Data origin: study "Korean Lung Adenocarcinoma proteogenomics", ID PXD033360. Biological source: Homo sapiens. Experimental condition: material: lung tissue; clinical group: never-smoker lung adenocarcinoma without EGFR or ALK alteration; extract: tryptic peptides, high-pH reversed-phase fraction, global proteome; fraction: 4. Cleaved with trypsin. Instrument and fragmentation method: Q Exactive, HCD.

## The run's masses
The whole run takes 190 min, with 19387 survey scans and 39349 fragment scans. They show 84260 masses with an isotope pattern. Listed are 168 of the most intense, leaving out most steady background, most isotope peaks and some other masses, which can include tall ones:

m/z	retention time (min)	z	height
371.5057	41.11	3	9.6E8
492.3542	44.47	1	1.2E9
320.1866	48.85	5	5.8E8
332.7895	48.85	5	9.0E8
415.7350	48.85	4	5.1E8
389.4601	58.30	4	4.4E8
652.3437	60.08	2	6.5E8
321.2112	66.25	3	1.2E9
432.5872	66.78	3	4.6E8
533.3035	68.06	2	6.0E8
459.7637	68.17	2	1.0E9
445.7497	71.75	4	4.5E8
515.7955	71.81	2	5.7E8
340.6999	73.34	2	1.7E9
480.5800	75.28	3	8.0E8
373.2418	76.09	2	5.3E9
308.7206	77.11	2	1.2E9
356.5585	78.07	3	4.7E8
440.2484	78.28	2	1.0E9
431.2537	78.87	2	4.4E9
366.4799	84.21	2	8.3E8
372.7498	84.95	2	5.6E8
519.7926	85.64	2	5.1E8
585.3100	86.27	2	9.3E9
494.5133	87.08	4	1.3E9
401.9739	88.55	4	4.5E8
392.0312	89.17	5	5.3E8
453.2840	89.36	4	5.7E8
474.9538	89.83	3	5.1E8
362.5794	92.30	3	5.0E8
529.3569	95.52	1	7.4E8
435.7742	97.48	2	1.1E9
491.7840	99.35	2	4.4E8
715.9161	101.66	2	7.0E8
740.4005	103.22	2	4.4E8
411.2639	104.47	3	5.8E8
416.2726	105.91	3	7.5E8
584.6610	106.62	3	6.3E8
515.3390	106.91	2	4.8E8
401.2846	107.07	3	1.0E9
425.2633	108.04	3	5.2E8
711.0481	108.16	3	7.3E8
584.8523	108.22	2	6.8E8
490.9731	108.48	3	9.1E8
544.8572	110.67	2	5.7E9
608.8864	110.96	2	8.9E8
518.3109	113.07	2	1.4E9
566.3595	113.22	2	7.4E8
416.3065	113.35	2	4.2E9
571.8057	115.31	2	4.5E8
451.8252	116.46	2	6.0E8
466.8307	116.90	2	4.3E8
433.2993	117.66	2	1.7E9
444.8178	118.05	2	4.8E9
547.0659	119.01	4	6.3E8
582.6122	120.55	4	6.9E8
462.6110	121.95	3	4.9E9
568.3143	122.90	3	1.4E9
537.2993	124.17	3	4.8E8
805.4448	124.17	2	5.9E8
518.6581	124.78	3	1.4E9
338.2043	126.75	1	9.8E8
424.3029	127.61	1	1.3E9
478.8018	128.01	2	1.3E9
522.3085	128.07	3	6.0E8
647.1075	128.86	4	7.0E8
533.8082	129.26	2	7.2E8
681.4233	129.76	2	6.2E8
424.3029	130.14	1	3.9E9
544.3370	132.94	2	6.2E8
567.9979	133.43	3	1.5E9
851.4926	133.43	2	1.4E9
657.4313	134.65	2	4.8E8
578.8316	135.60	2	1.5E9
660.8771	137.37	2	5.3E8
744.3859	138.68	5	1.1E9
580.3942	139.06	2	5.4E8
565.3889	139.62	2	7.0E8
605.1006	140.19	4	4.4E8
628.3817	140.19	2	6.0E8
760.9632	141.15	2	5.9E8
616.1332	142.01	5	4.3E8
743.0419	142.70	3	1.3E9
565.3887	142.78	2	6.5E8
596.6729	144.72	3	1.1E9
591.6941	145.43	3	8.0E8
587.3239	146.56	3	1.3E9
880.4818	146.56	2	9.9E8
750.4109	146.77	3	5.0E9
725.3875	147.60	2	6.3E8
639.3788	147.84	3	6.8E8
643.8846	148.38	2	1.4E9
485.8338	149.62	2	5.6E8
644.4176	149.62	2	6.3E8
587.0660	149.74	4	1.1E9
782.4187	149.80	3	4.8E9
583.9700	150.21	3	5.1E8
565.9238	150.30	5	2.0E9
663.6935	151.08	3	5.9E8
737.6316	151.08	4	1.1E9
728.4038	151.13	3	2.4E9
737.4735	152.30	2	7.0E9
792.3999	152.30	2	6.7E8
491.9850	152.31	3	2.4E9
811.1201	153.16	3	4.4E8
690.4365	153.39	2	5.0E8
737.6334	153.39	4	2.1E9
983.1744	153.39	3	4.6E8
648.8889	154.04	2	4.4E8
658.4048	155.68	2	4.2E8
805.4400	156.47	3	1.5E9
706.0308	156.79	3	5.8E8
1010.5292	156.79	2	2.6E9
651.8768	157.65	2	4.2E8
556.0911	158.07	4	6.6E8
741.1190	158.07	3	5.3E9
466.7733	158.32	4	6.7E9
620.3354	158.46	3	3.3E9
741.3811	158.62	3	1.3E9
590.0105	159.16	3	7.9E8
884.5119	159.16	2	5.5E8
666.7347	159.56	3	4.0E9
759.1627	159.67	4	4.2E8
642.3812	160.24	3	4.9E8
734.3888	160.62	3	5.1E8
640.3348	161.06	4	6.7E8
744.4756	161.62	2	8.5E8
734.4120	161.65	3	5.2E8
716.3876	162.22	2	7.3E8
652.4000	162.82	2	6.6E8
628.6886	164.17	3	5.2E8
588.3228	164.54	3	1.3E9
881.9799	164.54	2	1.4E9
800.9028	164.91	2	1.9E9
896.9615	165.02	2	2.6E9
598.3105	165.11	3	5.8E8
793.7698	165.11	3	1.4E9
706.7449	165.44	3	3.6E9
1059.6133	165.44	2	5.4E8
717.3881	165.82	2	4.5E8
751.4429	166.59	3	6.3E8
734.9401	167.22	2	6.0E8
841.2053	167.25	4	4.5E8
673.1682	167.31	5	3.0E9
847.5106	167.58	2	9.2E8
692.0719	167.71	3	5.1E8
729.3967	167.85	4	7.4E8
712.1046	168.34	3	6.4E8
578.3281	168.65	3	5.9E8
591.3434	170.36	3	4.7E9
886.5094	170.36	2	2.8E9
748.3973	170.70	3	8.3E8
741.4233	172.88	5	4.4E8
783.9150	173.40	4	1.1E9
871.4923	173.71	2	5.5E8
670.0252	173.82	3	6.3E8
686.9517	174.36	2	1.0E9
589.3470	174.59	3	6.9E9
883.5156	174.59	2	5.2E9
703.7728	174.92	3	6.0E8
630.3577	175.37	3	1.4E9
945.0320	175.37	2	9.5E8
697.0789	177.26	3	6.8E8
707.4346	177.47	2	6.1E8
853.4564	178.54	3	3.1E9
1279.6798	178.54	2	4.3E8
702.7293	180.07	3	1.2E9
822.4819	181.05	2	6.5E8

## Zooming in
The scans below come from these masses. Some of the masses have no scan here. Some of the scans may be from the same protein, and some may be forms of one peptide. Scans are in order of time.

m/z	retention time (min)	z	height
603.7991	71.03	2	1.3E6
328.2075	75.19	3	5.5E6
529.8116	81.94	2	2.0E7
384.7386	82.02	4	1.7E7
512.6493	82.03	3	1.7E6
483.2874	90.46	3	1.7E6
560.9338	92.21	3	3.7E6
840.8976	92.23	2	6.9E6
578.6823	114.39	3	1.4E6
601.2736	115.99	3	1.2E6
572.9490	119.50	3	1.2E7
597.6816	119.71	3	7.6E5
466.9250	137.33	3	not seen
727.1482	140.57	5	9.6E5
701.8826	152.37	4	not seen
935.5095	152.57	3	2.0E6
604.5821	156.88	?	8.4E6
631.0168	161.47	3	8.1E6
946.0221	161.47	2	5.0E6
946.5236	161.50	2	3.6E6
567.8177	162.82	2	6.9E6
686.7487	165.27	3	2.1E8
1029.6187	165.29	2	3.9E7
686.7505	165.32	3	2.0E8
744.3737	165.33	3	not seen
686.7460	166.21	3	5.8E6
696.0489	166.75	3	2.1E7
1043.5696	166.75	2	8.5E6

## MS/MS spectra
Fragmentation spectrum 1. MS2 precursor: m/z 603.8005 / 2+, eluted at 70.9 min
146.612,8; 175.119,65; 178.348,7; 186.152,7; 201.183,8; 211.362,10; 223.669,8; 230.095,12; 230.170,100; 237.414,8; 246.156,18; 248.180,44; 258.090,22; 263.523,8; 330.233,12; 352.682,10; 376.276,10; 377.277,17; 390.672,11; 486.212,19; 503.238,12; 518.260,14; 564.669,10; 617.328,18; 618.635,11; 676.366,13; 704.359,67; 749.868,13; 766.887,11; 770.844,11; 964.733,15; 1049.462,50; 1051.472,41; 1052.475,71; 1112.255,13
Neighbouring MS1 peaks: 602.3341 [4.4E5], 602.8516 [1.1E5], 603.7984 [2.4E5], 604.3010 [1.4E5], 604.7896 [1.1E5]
Top candidate: [TMT6plex]-QC[Carbamidomethyl]VSPC[Carbamidomethyl]AR - 0.98
Protein: von Willebrand factor (VWF, P04275)
What each peak is: tag ion at 230.170 | b4+ at 704.359 | y1+ at 175.119 | y4-NH3+ at 486.212 | y2+ at 246.156 | b3+ at 617.328 | b2+ at 518.260 | a4+ at 676.366 | a1+ at 330.233 | y4+ at 503.238

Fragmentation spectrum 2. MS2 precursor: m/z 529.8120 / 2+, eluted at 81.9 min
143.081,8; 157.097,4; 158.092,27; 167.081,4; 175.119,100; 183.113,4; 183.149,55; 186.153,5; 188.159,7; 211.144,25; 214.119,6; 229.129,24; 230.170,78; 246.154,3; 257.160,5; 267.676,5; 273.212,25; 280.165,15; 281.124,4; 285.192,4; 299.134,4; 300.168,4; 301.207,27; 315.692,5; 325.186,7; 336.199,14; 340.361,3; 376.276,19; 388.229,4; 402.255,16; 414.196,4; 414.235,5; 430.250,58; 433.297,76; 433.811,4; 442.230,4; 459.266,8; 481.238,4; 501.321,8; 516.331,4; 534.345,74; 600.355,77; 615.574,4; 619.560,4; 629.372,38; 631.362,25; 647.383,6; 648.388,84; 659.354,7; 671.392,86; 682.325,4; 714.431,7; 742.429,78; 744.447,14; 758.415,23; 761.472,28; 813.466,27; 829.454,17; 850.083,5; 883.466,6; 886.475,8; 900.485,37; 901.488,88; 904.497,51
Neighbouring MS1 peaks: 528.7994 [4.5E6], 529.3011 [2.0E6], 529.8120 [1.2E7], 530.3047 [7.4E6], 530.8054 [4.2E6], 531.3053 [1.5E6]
Top candidate: [TMT6plex]-AEVAAAAAR - 0.99
Protein: Ubiquitin-like modifier-activating enzyme 7 (UBA7, P41226)
What each peak is: y1+ at 175.119 | b5+ at 671.392 | tag ion at 230.170 | b6+ at 742.429 | b4+ at 600.355 | b2+ at 430.250 | y7+ at 629.372 | y1-NH3+ at 158.092 | b1+ at 301.207 | b7+ at 813.466 | a1+ at 273.212 | y2-NH3+ at 229.129 | y8+ at 758.415 | a2+ at 402.255 | y5+ at 459.266 | a3+ at 501.321 | internal-AA at 143.081 | a6+ at 714.431 | internal-AAA at 214.119 | y4+ at 388.229 | y3-NH3+ at 300.168 | y2+ at 246.154

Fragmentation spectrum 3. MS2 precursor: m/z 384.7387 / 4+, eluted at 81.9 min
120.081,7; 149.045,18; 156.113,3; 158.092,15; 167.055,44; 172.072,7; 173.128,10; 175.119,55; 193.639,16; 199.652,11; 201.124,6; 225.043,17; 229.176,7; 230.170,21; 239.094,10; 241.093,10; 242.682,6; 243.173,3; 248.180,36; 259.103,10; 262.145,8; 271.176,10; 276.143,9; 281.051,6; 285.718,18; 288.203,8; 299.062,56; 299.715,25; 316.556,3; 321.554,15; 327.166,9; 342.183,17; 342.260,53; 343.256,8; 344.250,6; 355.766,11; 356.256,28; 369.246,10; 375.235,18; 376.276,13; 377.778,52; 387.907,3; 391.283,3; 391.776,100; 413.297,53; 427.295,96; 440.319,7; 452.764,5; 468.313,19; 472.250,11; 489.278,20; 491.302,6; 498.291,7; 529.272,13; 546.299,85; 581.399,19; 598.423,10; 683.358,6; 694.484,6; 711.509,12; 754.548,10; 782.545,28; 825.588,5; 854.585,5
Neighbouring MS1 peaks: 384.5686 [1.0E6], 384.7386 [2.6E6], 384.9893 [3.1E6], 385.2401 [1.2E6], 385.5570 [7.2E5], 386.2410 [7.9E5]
Top candidate: [TMT6plex]-RVLIAAHGNSLR - 0.99
Protein: Phosphoglycerate mutase 1 (PGAM1, P18669) (or a close relative)
What each peak is: b5++ at 391.776 | b6++ at 427.295 | y5+ at 546.299 | y1+ at 175.119 | b4++ at 356.256 | b5+ at 782.545 | b3++ at 299.715 | tag ion at 230.170 | y4+ at 489.278 | b3-NH3+ at 581.399 | b2-NH3+ at 468.313 | y3+ at 375.235 | y6++ at 342.183 | b1++ at 193.639 | y1-NH3+ at 158.092 | y5-NH3+ at 529.272 | b4+ at 711.509 | y4-NH3+ at 472.250 | internal-GNS-H2O at 241.093 | internal-SL-CO at 173.128 | a5+ at 754.548 | y2-NH3+ at 271.176 | internal-GNS at 259.103 | b3+ at 598.423 | y2+ at 288.203 | internal-GN at 172.072 | b4-NH3+ at 694.484 | internal-SL at 201.124 | y6+ at 683.358 | b2++ at 243.173 | b9+++ at 387.907

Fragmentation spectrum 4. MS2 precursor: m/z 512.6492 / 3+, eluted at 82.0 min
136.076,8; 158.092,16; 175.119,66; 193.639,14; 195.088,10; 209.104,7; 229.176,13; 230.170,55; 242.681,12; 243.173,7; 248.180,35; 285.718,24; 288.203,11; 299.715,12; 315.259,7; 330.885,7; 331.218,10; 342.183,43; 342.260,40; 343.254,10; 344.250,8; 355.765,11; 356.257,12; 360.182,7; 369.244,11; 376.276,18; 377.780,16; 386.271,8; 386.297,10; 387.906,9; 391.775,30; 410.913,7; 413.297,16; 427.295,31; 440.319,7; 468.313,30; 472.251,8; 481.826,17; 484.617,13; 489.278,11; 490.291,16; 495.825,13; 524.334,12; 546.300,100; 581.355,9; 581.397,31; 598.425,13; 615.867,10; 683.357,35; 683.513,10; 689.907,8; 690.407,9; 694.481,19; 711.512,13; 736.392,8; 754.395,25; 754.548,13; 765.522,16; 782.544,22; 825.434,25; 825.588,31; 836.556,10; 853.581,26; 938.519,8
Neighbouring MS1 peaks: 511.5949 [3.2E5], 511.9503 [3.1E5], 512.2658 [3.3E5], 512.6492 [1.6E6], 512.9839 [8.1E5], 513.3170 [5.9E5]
The same neutral mass as scan 3, in a different charge state and at about the same time. Shared peaks include that scan's b5++, b6++, y1+, y2+, y4+, y5+, y6+ and y6++.
Top candidate: [TMT6plex]-RVLIAAHGNSLR - 0.99
Protein: Phosphoglycerate mutase 1 (PGAM1, P18669) (or a close relative)
What each peak is: y5+ at 546.300 | y1+ at 175.119 | tag ion at 230.170 | y6++ at 342.183 | y6+ at 683.357 | b3-NH3+ at 581.397 | a6+ at 825.588 | b6++ at 427.295 | b2-NH3+ at 468.313 | b5++ at 391.775 | b6+ at 853.581 | y7+ at 754.395 | y8+ at 825.434 | b5+ at 782.544 | b4-NH3+ at 694.481 | y1-NH3+ at 158.092 | b5-NH3+ at 765.522 | b1++ at 193.639 | b4+ at 711.512 | b7++ at 495.825 | a5+ at 754.548 | b3+ at 598.425 | b3++ at 299.715 | b8++ at 524.334 | b4++ at 356.257 | y4+ at 489.278 | y2+ at 288.203 | b10-H2O++ at 615.867 | b6-NH3+ at 836.556 | internal-HG at 195.088 | a4+ at 683.513 | b9++ at 581.355 | y9+ at 938.519 | b1+ at 386.271 | y7-H2O+ at 736.392 | y4-NH3+ at 472.251 | internal-AH at 209.104 | b2++ at 243.173

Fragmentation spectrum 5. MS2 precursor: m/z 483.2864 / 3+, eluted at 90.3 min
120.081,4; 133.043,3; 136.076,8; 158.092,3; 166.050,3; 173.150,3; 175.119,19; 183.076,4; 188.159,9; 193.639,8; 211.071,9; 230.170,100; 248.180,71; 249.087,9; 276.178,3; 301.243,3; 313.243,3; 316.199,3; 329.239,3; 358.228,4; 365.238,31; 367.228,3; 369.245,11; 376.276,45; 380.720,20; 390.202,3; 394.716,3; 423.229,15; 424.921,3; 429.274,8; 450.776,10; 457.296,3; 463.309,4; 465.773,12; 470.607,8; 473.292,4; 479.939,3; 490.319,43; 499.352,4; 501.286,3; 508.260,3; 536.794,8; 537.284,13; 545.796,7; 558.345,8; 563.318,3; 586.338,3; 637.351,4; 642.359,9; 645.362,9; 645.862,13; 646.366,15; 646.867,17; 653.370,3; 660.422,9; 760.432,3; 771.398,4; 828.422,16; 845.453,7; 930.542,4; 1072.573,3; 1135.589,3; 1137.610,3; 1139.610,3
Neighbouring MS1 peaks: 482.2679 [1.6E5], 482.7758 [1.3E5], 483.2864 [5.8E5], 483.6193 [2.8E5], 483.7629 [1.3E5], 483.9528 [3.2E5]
Top candidate: [TMT6plex]-RIC[Carbamidomethyl]EGINK[TMT6plex] - 0.99
Protein: Tumor necrosis factor alpha-induced protein 8-like protein 3 (TNFAIP8L3, Q5GJ75)
What each peak is: tag ion at 230.170 | y1+ at 376.276 | y2+ at 490.319 | b5-NH3+ at 828.422 | b5++ at 423.229 | b3-NH3+ at 642.359 | y4+ at 660.422 | b7++ at 536.794 | b1++ at 193.639 | b5+ at 845.453 | b2+ at 499.352 | b4-NH3+ at 771.398 | y2-NH3+ at 473.292 | immonium C(cam) at 133.043 | b7+ at 1072.573 | b4++ at 394.716

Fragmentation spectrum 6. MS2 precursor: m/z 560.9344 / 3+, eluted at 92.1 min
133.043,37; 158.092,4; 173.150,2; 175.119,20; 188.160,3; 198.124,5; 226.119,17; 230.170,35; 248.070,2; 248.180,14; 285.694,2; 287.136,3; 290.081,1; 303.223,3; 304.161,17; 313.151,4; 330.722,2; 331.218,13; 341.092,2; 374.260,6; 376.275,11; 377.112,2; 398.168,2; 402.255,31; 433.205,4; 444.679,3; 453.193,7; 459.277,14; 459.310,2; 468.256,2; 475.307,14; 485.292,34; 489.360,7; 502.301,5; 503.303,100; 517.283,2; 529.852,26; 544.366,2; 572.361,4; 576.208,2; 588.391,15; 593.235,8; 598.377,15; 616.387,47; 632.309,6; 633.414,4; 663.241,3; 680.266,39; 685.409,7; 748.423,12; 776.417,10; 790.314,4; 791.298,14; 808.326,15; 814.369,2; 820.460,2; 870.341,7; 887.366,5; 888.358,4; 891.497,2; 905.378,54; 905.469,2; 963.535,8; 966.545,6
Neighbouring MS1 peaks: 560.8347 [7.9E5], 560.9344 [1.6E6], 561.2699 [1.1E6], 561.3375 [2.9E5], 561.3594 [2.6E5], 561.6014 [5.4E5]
Top candidate: [TMT6plex]-TATLC[Carbamidomethyl]PQSC[Carbamidomethyl]EER - 0.99
Protein: von Willebrand factor (VWF, P04275)
What each peak is: b3+ at 503.303 | y7+ at 905.378 | b4+ at 616.387 | y5+ at 680.266 | immonium C(cam) at 133.043 | tag ion at 230.170 | b3-H2O+ at 485.292 | b2+ at 402.255 | y1+ at 175.119 | y2+ at 304.161 | internal-PQ at 226.119 | y6+ at 808.326 | a4+ at 588.391 | b4-H2O+ at 598.377 | y6-NH3+ at 791.298 | a3+ at 475.307 | b1+ at 331.218 | a5+ at 748.423 | b5+ at 776.417 | y4+ at 593.235 | y7++ at 453.193 | a2+ at 374.260 | internal-PQ-CO at 198.124 | y7-H2O+ at 887.366 | y6-H2O+ at 790.314 | internal-PQS at 313.151 | y7-NH3+ at 888.358 | y1-NH3+ at 158.092 | y3+ at 433.205 | y7-NH3++ at 444.679 | y5-NH3+ at 663.241 | a1+ at 303.223 | y2-NH3+ at 287.136 | internal-SC[Carbamidomethyl] at 248.070 | y4-NH3+ at 576.208 | internal-SC[Carbamidomethyl]E at 377.112 | internal-C[Carbamidomethyl]E at 290.081

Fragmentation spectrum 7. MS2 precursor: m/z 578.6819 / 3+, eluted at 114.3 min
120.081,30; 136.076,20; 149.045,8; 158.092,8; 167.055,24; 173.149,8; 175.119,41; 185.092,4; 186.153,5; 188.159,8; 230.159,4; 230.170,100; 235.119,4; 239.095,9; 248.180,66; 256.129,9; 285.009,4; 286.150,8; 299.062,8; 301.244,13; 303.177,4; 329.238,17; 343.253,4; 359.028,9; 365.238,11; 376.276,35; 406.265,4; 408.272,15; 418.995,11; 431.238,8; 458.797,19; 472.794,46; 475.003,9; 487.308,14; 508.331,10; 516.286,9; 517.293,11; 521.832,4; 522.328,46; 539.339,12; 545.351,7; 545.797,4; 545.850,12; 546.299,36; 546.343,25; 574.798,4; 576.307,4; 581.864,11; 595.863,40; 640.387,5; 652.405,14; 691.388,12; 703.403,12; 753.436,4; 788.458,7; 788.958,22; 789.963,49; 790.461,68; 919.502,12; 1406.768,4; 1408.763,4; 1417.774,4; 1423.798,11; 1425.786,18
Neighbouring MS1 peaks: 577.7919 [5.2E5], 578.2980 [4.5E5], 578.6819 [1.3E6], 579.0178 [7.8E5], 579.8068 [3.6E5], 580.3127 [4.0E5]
Top candidate: [TMT6plex]-VK[TMT6plex]EEVFIQQR - 0.99
Protein: von Willebrand factor (VWF, P04275)
What each peak is: tag ion at 230.170 | y6+ at 790.461 | b4++ at 472.794 | b5++ at 522.328 | y1+ at 175.119 | b6++ at 595.863 | immonium F at 120.081 | b1+ at 329.238 | b3++ at 408.272 | b7++ at 652.405 | a1+ at 301.244 | y7+ at 919.502 | y5+ at 691.388 | y9++ at 703.403 | y3+ at 431.238 | y1-NH3+ at 158.092 | y2-NH3+ at 286.150 | y2+ at 303.177

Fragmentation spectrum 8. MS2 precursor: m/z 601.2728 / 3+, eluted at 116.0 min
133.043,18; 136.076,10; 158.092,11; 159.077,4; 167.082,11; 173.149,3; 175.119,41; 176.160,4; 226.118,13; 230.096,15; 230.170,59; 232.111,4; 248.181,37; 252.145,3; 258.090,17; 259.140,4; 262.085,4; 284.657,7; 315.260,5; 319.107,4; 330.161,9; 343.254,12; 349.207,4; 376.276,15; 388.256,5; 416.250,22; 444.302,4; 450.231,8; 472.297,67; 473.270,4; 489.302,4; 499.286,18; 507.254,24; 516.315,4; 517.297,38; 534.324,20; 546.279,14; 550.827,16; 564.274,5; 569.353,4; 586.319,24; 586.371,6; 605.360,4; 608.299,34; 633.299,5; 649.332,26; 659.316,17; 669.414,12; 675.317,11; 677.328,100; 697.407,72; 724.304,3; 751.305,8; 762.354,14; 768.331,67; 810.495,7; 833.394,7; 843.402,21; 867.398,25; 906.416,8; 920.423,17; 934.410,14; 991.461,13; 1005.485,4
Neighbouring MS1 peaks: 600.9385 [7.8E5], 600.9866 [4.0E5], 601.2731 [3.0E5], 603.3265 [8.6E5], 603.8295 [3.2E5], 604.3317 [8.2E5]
Top candidate: [TMT6plex]-WTC[Carbamidomethyl]PC[Carbamidomethyl]VC[Carbamidomethyl]TGSSTR at M+1 - 0.99
Protein: von Willebrand factor (VWF, P04275)
What each peak is: b3+ at 677.328 | y7+ at 768.331 | tag ion at 230.170 | y1+ at 175.119 | b2+ at 517.297 | y6+ at 608.299 | a3+ at 649.332 | y8+ at 867.398 | y5+ at 507.254 | b1+ at 416.250 | b2-H2O+ at 499.286 | immonium C(cam) at 133.043 | internal-C[Carbamidomethyl]P at 258.090 | b3-H2O+ at 659.316 | internal-C[Carbamidomethyl]P-CO at 230.096 | b5+ at 934.410 | y1-NH3+ at 158.092 | y7-NH3+ at 751.305 | a5+ at 906.416 | y4+ at 450.231 | a1+ at 388.256 | internal-TC[Carbamidomethyl] at 262.085 | y2-NH3+ at 259.140 | internal-TG at 159.077 | a2+ at 489.302 | internal-C[Carbamidomethyl]TG at 319.107

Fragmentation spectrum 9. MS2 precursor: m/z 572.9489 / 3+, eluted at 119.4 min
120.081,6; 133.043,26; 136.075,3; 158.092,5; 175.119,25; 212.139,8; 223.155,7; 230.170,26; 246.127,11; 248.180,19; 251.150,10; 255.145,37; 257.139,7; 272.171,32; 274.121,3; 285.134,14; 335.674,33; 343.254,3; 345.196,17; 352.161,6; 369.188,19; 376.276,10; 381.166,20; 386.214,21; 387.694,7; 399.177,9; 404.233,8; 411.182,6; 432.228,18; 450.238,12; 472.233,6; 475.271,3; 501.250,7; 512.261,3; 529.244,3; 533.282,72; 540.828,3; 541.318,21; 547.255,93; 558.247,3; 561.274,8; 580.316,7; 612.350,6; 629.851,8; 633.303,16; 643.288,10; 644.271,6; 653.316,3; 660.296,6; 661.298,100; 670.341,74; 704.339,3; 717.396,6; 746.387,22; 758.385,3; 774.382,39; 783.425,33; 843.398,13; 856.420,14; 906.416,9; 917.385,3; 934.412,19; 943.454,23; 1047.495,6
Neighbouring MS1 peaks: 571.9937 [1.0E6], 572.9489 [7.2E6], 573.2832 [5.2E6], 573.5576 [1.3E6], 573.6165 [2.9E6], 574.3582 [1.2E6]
Top candidate: [TMT6plex]-DSN[Deamidated]NLC[Carbamidomethyl]LHFNPR - 0.99
Protein: Galectin-1 (LGALS1, P09382)
What each peak is: b4+ at 661.298 | b3+ at 547.255 | y5+ at 670.341 | y4+ at 533.282 | b5+ at 774.382 | y2-NH3+ at 255.145 | y5++ at 335.674 | y6+ at 783.425 | y2+ at 272.171 | immonium C(cam) at 133.043 | tag ion at 230.170 | y1+ at 175.119 | y7+ at 943.454 | a5+ at 746.387 | y3+ at 386.214 | b6+ at 934.412 | y3-NH3+ at 369.188 | b2+ at 432.228 | b1+ at 345.196 | a4+ at 633.303 | internal-HF at 285.134 | internal-LC[Carbamidomethyl]-CO at 246.127 | internal-LH at 251.150 | b4-H2O+ at 643.288 | internal-HFN at 399.177 | a6+ at 906.416 | a2+ at 404.233 | internal-NLC[Carbamidomethyl]L at 501.250 | internal-HF-CO at 257.139 | internal-LH-CO at 223.155 | b4-NH3+ at 644.271 | immonium F at 120.081 | b7+ at 1047.495 | internal-C[Carbamidomethyl]LH at 411.182 | y7++ at 472.233 | y1-NH3+ at 158.092 | y5-NH3+ at 653.316 | b3-H2O+ at 529.244 | internal-C[Carbamidomethyl]LHF at 558.247 | internal-LC[Carbamidomethyl] at 274.121 | internal-LHFN at 512.261 | b6-NH3+ at 917.385

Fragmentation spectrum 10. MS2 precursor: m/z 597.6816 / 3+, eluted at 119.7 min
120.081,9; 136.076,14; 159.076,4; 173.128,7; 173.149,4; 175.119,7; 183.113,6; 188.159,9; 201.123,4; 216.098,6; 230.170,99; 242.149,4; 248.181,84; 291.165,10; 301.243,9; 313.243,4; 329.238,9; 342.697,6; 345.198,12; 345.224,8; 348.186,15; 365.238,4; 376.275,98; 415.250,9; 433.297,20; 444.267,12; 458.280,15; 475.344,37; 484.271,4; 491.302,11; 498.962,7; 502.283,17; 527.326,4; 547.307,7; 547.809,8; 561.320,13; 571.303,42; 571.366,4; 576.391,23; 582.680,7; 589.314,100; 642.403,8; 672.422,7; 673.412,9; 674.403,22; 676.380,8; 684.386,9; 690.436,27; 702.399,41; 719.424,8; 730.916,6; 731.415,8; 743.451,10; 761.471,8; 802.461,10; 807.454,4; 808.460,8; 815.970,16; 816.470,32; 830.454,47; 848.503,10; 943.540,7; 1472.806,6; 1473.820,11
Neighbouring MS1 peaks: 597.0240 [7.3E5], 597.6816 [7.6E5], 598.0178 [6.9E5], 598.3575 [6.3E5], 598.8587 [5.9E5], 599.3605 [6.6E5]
Top candidate: [TMT6plex]-GAGSSIQLSANTVK[TMT6plex] - 0.99
Protein: Adhesion G protein-coupled receptor L2 (ADGRL2, O95490)
What each peak is: b5+ at 589.314 | tag ion at 230.170 | y1+ at 376.275 | b7+ at 830.454 | b5-H2O+ at 571.303 | b6+ at 702.399 | y2+ at 475.344 | y4+ at 690.436 | y3+ at 576.391 | a6+ at 674.403 | b4+ at 502.283 | a5+ at 561.320 | y6+ at 848.503 | a7+ at 802.461 | y4-NH3+ at 673.412 | b3+ at 415.250 | b6-H2O+ at 684.386 | y5+ at 761.471 | internal-SI-CO at 173.128 | y4-H2O+ at 672.422 | b8+ at 943.540 | internal-SI-H2O at 183.113 | internal-NT at 216.098 | internal-IQ at 242.149 | internal-SA at 159.076 | b4-H2O+ at 484.271 | internal-SI at 201.123

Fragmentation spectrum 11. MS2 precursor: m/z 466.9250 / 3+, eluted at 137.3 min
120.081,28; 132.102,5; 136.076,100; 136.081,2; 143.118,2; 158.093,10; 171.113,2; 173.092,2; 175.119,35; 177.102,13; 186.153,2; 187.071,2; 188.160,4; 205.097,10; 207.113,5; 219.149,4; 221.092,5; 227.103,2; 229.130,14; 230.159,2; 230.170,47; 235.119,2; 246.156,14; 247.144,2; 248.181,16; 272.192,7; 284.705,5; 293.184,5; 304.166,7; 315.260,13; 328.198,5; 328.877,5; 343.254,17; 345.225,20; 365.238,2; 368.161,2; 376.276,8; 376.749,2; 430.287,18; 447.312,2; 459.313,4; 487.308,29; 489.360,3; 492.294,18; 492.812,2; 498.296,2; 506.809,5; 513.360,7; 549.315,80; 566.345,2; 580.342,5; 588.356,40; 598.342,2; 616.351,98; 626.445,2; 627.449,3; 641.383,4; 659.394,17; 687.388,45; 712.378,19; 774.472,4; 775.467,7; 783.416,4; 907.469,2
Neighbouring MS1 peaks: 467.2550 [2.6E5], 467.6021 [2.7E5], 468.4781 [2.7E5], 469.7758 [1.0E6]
Top candidate: [TMT6plex]-LSGEAYGFVAR - 0.99
Protein: von Willebrand factor (VWF, P04275)
What each peak is: immonium Y at 136.076 | b4+ at 616.351 | y5+ at 549.315 | tag ion at 230.170 | b5+ at 687.388 | a4+ at 588.356 | y1+ at 175.119 | b3+ at 487.308 | immonium F at 120.081 | y3+ at 345.225 | y6+ at 712.378 | y4+ at 492.294 | b2+ at 430.287 | a5+ at 659.394 | b1+ at 343.254 | y2-NH3+ at 229.130 | y2+ at 246.156 | a1+ at 315.260 | internal-GF-CO at 177.102 | y1-NH3+ at 158.093 | internal-GF at 205.097 | internal-GFV at 304.166 | internal-YG at 221.092 | y3-NH3+ at 328.198 | y7+ at 783.416 | a3+ at 459.313 | internal-FV-CO at 219.149 | b4-H2O+ at 598.342 | b7+ at 907.469 | internal-YGF at 368.161 | internal-FV at 247.144 | internal-VA at 171.113 | internal-VA-CO at 143.118 | internal-GE at 187.071

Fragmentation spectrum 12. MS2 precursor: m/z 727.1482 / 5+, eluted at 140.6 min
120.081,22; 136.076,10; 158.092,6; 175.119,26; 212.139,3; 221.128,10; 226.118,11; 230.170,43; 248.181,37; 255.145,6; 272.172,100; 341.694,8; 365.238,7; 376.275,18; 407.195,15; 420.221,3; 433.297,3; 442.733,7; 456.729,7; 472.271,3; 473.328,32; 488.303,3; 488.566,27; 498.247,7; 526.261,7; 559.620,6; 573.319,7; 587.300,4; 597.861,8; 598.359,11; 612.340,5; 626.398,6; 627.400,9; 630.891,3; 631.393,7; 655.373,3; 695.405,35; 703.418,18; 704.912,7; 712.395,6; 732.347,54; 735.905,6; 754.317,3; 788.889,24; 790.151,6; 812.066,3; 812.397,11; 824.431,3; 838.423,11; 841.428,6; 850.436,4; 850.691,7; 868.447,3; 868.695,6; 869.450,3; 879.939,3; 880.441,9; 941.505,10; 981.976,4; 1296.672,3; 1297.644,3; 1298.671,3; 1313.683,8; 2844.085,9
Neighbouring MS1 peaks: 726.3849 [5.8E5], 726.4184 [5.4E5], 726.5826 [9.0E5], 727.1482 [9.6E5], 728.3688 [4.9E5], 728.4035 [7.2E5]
Top candidate: [TMT6plex]-GANTHYFRDGDLVTFSGIEGM[Oxidation]VELNDC[Carbamidomethyl]DPR at M+1 - 0.55
Protein: Ubiquitin-like modifier-activating enzyme 7 (UBA7, P41226), if the peptide is right
What each peak is: y2+ at 272.172 | b11++ at 732.347 | tag ion at 230.170 | b11+++ at 488.566 | y1+ at 175.119 | b12++ at 788.889 | immonium F at 120.081 | b13++ at 838.423 | immonium Y at 136.076 | b14-NH3++ at 880.441 | b4+ at 573.319 | b12+++ at 526.261 | y1-NH3+ at 158.092 | y2-NH3+ at 255.145 | b14-H2O++ at 879.939 | b3+ at 472.271

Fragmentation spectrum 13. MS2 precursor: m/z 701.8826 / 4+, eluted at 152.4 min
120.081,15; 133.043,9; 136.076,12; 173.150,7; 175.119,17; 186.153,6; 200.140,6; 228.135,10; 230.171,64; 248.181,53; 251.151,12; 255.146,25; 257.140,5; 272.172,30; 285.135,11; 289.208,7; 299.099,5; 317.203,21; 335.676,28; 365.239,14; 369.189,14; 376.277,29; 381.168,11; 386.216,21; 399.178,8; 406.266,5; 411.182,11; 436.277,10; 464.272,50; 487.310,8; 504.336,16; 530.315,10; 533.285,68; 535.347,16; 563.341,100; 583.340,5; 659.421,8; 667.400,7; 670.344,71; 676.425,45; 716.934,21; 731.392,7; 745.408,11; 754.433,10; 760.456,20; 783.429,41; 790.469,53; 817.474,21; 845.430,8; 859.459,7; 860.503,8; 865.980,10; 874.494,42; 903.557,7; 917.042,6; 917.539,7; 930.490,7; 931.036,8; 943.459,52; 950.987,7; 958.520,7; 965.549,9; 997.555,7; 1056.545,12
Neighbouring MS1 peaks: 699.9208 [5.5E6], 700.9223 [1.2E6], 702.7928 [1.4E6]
Top candidate: [TMT6plex]-SFVLNLGK[TMT6plex]DSNNLC[Carbamidomethyl]LHFNPR at M+1 - 0.99
Protein: Galectin-1 (LGALS1, P09382)
What each peak is: b3+ at 563.341 | y5+ at 670.344 | y4+ at 533.285 | tag ion at 230.171 | b5+ at 790.469 | y7+ at 943.459 | b2+ at 464.272 | b4+ at 676.425 | b12++ at 874.494 | y6+ at 783.429 | y2+ at 272.172 | y5++ at 335.676 | y2-NH3+ at 255.146 | b9++ at 716.934 | b1+ at 317.203 | b11++ at 817.474 | y3+ at 386.216 | b10++ at 760.456 | y1+ at 175.119 | a3+ at 535.347 | immonium F at 120.081 | y3-NH3+ at 369.189 | internal-LH at 251.151 | y8+ at 1056.545 | internal-HF at 285.135 | internal-C[Carbamidomethyl]LH at 411.182 | a2+ at 436.277 | internal-LN at 228.135 | internal-GK[TMT6plex]D at 530.315 | b12-NH3++ at 865.980 | immonium C(cam) at 133.043 | b13++ at 931.036 | internal-HFN at 399.178 | b8++ at 659.421 | b6+ at 903.557 | y14++ at 950.987 | a1+ at 289.208 | internal-LN-CO at 200.140 | internal-HF-CO at 257.140

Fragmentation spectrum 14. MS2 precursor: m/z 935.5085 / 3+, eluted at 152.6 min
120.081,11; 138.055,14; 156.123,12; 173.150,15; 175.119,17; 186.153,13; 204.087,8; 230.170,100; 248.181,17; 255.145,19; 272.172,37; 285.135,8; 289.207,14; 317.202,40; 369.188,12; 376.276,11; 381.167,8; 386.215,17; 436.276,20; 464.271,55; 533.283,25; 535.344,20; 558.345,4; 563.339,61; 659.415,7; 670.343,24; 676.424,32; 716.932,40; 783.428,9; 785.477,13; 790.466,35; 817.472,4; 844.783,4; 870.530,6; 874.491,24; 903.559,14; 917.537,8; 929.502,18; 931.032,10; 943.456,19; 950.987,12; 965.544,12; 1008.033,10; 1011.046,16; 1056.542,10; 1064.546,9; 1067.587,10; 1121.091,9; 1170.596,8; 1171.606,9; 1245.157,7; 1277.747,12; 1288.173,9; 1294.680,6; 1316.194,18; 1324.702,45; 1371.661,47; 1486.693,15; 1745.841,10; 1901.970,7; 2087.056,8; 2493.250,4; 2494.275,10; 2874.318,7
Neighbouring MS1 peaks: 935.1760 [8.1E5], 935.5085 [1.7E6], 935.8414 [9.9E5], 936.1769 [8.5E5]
Top candidate: [TMT6plex]-SFVLNLGK[TMT6plex]DSNNLC[Carbamidomethyl]LHFNPR at M+1 - 0.99
Protein: Galectin-1 (LGALS1, P09382)
What each peak is: tag ion at 230.170 | b3+ at 563.339 | b2+ at 464.271 | y11+ at 1371.661 | b9++ at 716.932 | b1+ at 317.202 | y2+ at 272.172 | b5+ at 790.466 | b4+ at 676.424 | y4+ at 533.283 | b12++ at 874.491 | y5+ at 670.343 | a2+ at 436.276 | a3+ at 535.344 | y7+ at 943.456 | y2-NH3+ at 255.145 | precursor-NH3+++ at 929.502 | y1+ at 175.119 | y3+ at 386.215 | b14++ at 1011.046 | y12+ at 1486.693 | b6+ at 903.559 | a1+ at 289.207 | y14++ at 950.987 | y3-NH3+ at 369.188 | immonium F at 120.081 | b15++ at 1067.587 | y8+ at 1056.542 | b13++ at 931.032 | y17++ at 1121.091 | y6+ at 783.428 | y16++ at 1064.546 | internal-HF at 285.135 | b8++ at 659.415 | b11++ at 817.472

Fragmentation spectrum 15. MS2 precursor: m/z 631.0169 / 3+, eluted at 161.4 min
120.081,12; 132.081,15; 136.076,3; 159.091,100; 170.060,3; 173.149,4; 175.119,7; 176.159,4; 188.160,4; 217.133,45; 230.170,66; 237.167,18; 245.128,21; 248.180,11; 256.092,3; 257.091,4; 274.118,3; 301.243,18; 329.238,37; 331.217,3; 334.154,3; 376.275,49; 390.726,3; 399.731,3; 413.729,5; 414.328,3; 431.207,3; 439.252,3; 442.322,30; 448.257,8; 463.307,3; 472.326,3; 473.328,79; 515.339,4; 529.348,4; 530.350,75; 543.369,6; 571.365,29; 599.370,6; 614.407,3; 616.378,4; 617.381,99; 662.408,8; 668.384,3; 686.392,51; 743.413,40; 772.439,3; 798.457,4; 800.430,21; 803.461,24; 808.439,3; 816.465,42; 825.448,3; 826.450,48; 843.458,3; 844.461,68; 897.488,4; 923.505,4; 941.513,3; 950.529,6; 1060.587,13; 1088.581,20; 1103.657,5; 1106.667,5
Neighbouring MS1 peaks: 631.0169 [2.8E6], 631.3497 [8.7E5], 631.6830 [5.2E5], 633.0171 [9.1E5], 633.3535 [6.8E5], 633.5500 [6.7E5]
Top candidate: [TMT6plex]-VLEDGTPFWSGPK[TMT6plex] - 0.99
Protein: Ubiquitin-like modifier-activating enzyme 7 (UBA7, P41226)
What each peak is: immonium W at 159.091 | y4+ at 617.381 | y2+ at 473.328 | y3+ at 530.350 | b6+ at 844.461 | tag ion at 230.170 | b4+ at 686.392 | y1+ at 376.275 | b6-H2O+ at 826.450 | internal-PF-CO at 217.133 | a6+ at 816.465 | b5+ at 743.413 | b1+ at 329.238 | b2+ at 442.322 | b3+ at 571.365 | y5+ at 803.461 | internal-PF at 245.128 | b8+ at 1088.581 | y2++ at 237.167 | a1+ at 301.243 | a8+ at 1060.587 | immonium F at 120.081 | y4-H2O+ at 599.370 | a3+ at 543.369 | y6+ at 950.529 | b7-H2O+ at 923.505 | a2+ at 414.328 | internal-FW at 334.154 | internal-WS at 274.118 | internal-PFW at 431.207 | b7+ at 941.513 | b4-H2O+ at 668.384

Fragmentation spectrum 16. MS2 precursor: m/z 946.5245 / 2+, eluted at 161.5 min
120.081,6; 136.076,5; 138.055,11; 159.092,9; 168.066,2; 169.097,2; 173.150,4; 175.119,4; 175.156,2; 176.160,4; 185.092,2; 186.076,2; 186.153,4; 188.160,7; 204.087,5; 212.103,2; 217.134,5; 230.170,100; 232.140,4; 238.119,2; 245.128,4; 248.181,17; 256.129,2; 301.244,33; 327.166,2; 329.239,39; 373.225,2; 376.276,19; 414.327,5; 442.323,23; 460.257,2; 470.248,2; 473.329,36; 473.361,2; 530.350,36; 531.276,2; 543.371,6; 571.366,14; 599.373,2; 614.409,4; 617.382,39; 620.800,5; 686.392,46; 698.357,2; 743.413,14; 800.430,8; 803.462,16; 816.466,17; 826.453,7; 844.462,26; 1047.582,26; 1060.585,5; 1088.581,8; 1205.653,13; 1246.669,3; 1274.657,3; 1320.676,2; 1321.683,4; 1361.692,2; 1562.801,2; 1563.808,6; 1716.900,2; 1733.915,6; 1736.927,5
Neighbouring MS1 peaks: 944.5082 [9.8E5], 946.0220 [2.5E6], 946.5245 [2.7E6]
Top candidate: [TMT6plex]-VLEDGTPFWSGPK[TMT6plex] at M+1 - 0.99
Protein: Ubiquitin-like modifier-activating enzyme 7 (UBA7, P41226)
What each peak is: tag ion at 230.170 | b4+ at 686.392 | b1+ at 329.239 | y4+ at 617.382 | y3+ at 530.350 | y2+ at 473.329 | a1+ at 301.244 | y7+ at 1047.582 | b6+ at 844.462 | b2+ at 442.323 | y1+ at 376.276 | a6+ at 816.466 | y5+ at 803.462 | b5+ at 743.413 | b3+ at 571.366 | y9+ at 1205.653 | immonium W at 159.092 | b8+ at 1088.581 | b6-H2O+ at 826.453 | a3+ at 543.371 | y12+ iso1 at 1563.808 | immonium F at 120.081 | internal-PF-CO at 217.134 | a8+ at 1060.585 | a2+ at 414.327 | internal-PF at 245.128 | y10+ iso1 at 1321.683 | a9+ at 1246.669 | b9+ at 1274.657 | y4-H2O+ at 599.373 | y10+ at 1320.676 | internal-GTP-H2O at 238.119 | b10+ at 1361.692 | internal-GTP at 256.129 | y12+ at 1562.801

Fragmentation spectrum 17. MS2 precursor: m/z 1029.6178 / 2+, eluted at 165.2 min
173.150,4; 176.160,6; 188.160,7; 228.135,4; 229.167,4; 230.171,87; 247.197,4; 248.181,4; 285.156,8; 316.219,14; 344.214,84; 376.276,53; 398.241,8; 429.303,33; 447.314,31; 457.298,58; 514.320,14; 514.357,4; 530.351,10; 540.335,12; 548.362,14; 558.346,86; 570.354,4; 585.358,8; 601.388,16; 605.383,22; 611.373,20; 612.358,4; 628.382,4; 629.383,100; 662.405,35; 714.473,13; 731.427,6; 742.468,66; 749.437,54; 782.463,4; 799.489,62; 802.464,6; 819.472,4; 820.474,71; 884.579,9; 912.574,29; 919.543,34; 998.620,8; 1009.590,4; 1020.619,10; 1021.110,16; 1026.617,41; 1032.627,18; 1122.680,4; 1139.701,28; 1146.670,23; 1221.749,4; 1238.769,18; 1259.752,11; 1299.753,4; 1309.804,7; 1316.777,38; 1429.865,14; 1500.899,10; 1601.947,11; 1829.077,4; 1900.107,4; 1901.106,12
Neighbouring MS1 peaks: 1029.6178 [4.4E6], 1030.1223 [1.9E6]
Top candidate: [TMT6plex]-NLTALGLNLVASGGTAK[TMT6plex] - 0.99
Protein: Bifunctional purine biosynthesis protein ATIC (ATIC, P31939)
What each peak is: b4+ at 629.383 | tag ion at 230.171 | b3+ at 558.346 | b1+ at 344.214 | y7+ at 820.474 | b5+ at 742.468 | b6+ at 799.489 | b2+ at 457.298 | y6+ at 749.437 | y1+ at 376.276 | b8+ at 1026.617 | y12+ at 1316.777 | y5+ at 662.405 | y8+ at 919.543 | a2+ at 429.303 | y2+ at 447.314 | b7+ at 912.574 | b9+ at 1139.701 | y10+ at 1146.670 | y4+ at 605.383 | b4-H2O+ at 611.373 | y9+ at 1032.627 | b10+ at 1238.769 | precursor-NH3++ at 1021.110 | a4+ at 601.388 | y3+ at 548.362 | y13+ at 1429.865 | a1+ at 316.219 | a5+ at 714.473 | b3-H2O+ at 540.335 | y11+ at 1259.752 | y15+ at 1601.947 | y14+ at 1500.899 | precursor-H2O++ at 1020.619 | a3+ at 530.351 | a7+ at 884.579 | internal-LGLN at 398.241 | internal-GLN at 285.156 | a8+ at 998.620 | b11+ at 1309.804 | y7-H2O+ at 802.464 | y6-H2O+ at 731.427 | b4-NH3+ at 612.358 | b8-NH3+ at 1009.590 | internal-LN at 228.135 | b6-NH3+ at 782.463 | b9-NH3+ at 1122.680 | b10-NH3+ at 1221.749 | y12-NH3+ at 1299.753

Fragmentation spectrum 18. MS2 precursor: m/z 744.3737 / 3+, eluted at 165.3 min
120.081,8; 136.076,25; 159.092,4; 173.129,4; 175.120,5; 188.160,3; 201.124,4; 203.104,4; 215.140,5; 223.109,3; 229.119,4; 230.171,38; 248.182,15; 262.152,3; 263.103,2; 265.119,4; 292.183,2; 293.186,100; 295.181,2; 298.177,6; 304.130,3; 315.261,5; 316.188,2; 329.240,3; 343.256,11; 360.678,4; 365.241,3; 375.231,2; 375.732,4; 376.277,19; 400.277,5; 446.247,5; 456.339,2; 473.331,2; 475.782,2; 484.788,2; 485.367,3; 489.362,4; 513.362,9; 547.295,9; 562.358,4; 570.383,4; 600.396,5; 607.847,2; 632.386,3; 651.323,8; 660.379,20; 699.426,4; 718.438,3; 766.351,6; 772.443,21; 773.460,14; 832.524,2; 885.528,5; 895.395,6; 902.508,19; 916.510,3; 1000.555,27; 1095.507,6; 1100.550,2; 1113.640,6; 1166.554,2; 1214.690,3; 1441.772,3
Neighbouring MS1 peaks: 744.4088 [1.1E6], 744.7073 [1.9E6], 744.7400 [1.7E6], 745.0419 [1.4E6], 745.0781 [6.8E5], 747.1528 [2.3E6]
Top candidate: [TMT6plex]-TDTLIEYASLEDFQNSR - 0.99
Protein: Adhesion G protein-coupled receptor L2 (ADGRL2, O95490)
What each peak is: tag ion at 230.171 | immonium Y at 136.076 | b4+ at 660.379 | b6+ at 902.508 | b5+ at 773.460 | b3+ at 547.295 | immonium F at 120.081 | y5+ at 651.323 | y6+ at 766.351 | y9+ at 1095.507 | y7+ at 895.395 | b2+ at 446.247 | y1+ at 175.120 | a4+ at 632.386 | y2+ at 262.152 | y10+ at 1166.554

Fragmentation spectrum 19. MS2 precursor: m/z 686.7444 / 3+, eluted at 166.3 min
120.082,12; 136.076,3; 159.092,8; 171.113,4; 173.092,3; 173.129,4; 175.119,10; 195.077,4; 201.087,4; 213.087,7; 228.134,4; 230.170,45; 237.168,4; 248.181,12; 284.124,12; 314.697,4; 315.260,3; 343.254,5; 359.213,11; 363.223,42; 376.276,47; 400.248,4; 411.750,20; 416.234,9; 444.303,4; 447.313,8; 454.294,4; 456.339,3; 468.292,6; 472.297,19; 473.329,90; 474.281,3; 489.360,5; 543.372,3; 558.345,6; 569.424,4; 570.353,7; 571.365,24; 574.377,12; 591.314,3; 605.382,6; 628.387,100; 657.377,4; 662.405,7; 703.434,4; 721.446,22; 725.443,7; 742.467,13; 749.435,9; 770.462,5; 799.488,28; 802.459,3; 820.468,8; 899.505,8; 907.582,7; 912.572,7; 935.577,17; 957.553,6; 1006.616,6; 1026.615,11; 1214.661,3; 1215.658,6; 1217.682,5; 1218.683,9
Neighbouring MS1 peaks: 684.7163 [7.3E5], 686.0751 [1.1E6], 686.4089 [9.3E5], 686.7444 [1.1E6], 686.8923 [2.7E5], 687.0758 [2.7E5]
The same neutral mass as scan 17, at another charge. Shared peaks include that scan's b7+, b8+, y1+, y2+, y4+, y5+, y6+ and y7+.
Top candidate: [TMT6plex]-NLTALGLNLVASGGTAK[TMT6plex] - 0.90
Protein: Bifunctional purine biosynthesis protein ATIC (ATIC, P31939)
What each peak is: y1+ at 376.276 | tag ion at 230.170 | b6+ at 799.488 | b5+ at 742.467 | b8+ at 1026.615 | y6+ at 749.435 | y7+ at 820.468 | y2+ at 447.313 | y5+ at 662.405 | b7+ at 912.572 | b5-NH3+ at 725.443 | b3+ at 558.345 | y4+ at 605.382 | y7-H2O+ at 802.459

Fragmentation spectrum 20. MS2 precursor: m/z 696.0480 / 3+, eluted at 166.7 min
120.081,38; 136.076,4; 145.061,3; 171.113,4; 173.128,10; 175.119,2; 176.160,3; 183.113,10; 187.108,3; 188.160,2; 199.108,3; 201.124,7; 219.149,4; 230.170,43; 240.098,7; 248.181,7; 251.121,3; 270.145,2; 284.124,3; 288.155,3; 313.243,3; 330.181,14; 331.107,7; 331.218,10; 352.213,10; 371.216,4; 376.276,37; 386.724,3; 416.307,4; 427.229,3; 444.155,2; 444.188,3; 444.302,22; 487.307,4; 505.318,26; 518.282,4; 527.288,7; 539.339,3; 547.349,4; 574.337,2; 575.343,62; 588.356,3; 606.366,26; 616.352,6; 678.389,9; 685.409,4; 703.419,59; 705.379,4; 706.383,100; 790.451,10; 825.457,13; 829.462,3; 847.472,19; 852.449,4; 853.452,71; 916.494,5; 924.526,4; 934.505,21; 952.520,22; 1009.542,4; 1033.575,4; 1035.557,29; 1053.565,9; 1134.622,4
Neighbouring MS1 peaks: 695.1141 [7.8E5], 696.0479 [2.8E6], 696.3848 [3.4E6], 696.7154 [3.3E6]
Top candidate: [TMT6plex]-TLMMFVTVSGSPTEK[TMT6plex] - 0.99
Protein: LRP chaperone MESD (MESD, Q14696)
What each peak is: b4+ at 706.383 | b5+ at 853.452 | b3+ at 575.343 | y4+ at 703.419 | tag ion at 230.170 | immonium F at 120.081 | y1+ at 376.276 | b7-H2O+ at 1035.557 | y3+ at 606.366 | y2+ at 505.318 | b2+ at 444.302 | b6+ at 952.520 | y7+ at 934.505 | y6+ at 847.472 | a5+ at 825.457 | y5+ at 790.451 | y4++ at 352.213 | internal-VT-H2O at 183.113 | internal-VT-CO at 173.128 | b1+ at 331.218 | b7+ at 1053.565 | a4+ at 678.389 | internal-VT at 201.124 | y7-H2O+ at 916.494 | internal-PT-CO at 171.113 | y9+ at 1134.622 | a3+ at 547.349 | y2-H2O+ at 487.307 | a6+ at 924.526 | y8+ at 1033.575 | a2+ at 416.307 | y4-H2O+ at 685.409 | internal-VS at 187.108 | internal-PT at 199.108 | y3-H2O+ at 588.356 | internal-TVS at 288.155 | internal-SG at 145.061 | y6-H2O+ at 829.462 | y5-H2O++ at 386.724 | internal-TVS-H2O at 270.145

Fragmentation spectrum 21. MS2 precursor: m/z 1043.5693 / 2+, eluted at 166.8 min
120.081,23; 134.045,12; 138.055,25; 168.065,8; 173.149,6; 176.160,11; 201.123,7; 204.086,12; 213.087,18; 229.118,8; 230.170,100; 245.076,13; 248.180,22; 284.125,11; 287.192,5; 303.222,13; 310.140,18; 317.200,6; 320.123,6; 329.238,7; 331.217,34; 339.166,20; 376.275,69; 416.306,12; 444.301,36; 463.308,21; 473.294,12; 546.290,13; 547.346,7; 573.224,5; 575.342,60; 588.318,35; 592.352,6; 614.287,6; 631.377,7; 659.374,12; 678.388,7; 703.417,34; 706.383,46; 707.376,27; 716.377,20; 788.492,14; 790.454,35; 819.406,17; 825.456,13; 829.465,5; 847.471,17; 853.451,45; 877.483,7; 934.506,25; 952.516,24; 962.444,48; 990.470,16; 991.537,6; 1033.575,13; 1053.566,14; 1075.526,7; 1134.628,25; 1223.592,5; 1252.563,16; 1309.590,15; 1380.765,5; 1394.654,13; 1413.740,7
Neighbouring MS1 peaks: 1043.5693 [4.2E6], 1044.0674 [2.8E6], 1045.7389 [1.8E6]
Same neutral mass as scan 20, at another charge and at about the same time. Recurring here: that scan's b7+, y1+, y4+, y5+, y6+, y7+, y8+ and y9+.
Top candidate: [TMT6plex]-TLMMFVTVSGSPTEK[TMT6plex] - 0.99
Protein: LRP chaperone MESD (MESD, Q14696)
What each peak is: tag ion at 230.170 | y1+ at 376.275 | b3+ at 575.342 | b4+ at 706.383 | b5+ at 853.451 | b2+ at 444.301 | y5+ at 790.454 | b1+ at 331.217 | y4+ at 703.417 | y9+ at 1134.628 | y7+ at 934.506 | b6+ at 952.516 | immonium F at 120.081 | y6+ at 847.471 | b7+ at 1053.566 | a5+ at 825.456 | a1+ at 303.222 | y8+ at 1033.575 | a2+ at 416.306 | internal-VT at 201.123 | a4+ at 678.388 | a3+ at 547.346 | y11+ at 1380.765 | y6-H2O+ at 829.465

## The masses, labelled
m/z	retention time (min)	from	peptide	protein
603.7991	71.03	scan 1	[TMT6plex]-QC[Carbamidomethyl]VSPC[Carbamidomethyl]AR	VWF
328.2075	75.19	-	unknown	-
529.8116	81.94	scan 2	[TMT6plex]-AEVAAAAAR	UBA7
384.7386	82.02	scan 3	[TMT6plex]-RVLIAAHGNSLR	PGAM1 (or a close relative)
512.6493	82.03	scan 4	[TMT6plex]-RVLIAAHGNSLR	PGAM1 (or a close relative)
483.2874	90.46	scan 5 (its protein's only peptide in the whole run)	[TMT6plex]-RIC[Carbamidomethyl]EGINK[TMT6plex]	TNFAIP8L3 (rests on one peptide)
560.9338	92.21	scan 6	[TMT6plex]-TATLC[Carbamidomethyl]PQSC[Carbamidomethyl]EER	VWF
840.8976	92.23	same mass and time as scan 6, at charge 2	[TMT6plex]-TATLC[Carbamidomethyl]PQSC[Carbamidomethyl]EER	VWF
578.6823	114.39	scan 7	[TMT6plex]-VK[TMT6plex]EEVFIQQR	VWF
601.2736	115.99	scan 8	[TMT6plex]-WTC[Carbamidomethyl]PC[Carbamidomethyl]VC[Carbamidomethyl]TGSSTR at M+1	VWF
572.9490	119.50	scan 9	[TMT6plex]-DSN[Deamidated]NLC[Carbamidomethyl]LHFNPR	LGALS1
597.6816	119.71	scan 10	[TMT6plex]-GAGSSIQLSANTVK[TMT6plex]	ADGRL2
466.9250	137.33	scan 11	[TMT6plex]-LSGEAYGFVAR	VWF
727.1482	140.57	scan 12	[TMT6plex]-GANTHYFRDGDLVTFSGIEGM[Oxidation]VELNDC[Carbamidomethyl]DPR at M+1 (uncertain)	UBA7, if the peptide is right
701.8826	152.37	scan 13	[TMT6plex]-SFVLNLGK[TMT6plex]DSNNLC[Carbamidomethyl]LHFNPR at M+1	LGALS1
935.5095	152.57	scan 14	[TMT6plex]-SFVLNLGK[TMT6plex]DSNNLC[Carbamidomethyl]LHFNPR at M+1	LGALS1
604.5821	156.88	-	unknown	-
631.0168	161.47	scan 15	[TMT6plex]-VLEDGTPFWSGPK[TMT6plex]	UBA7
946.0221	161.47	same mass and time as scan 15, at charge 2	[TMT6plex]-VLEDGTPFWSGPK[TMT6plex]	UBA7
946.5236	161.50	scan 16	[TMT6plex]-VLEDGTPFWSGPK[TMT6plex] at M+1	UBA7
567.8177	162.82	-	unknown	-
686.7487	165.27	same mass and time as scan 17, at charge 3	[TMT6plex]-NLTALGLNLVASGGTAK[TMT6plex]	ATIC
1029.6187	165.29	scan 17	[TMT6plex]-NLTALGLNLVASGGTAK[TMT6plex]	ATIC
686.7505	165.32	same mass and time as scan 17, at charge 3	[TMT6plex]-NLTALGLNLVASGGTAK[TMT6plex]	ATIC
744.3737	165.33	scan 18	[TMT6plex]-TDTLIEYASLEDFQNSR	ADGRL2
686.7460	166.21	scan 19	[TMT6plex]-NLTALGLNLVASGGTAK[TMT6plex]	ATIC
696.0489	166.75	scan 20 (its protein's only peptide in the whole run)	[TMT6plex]-TLMMFVTVSGSPTEK[TMT6plex]	MESD (rests on one peptide)
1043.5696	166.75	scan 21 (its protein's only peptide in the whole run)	[TMT6plex]-TLMMFVTVSGSPTEK[TMT6plex]	MESD (rests on one peptide)

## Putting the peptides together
- Scans 1, 6, 7, 8 and 11: 5 peptides of von Willebrand factor (VWF, P04275). These scans cover residues 129-139, 303-310, 1122-1133, 1944-1956 and 2536-2545 of its 2813 residues.
- Scans 2, 15 and 16: 2 peptides of Ubiquitin-like modifier-activating enzyme 7 (UBA7, P41226). These scans cover residues 493-501 and 697-709 of its 1012 residues. Scan 12 may belong here too.
- Scans 9, 13 and 14: 2 peptides of Galectin-1 (LGALS1, P09382). These scans cover residues 30-49 of its 135 residues.
- Scans 10 and 18: 2 peptides of Adhesion G protein-coupled receptor L2 (ADGRL2, O95490). These scans cover residues 180-196 and 692-705 of its 1459 residues.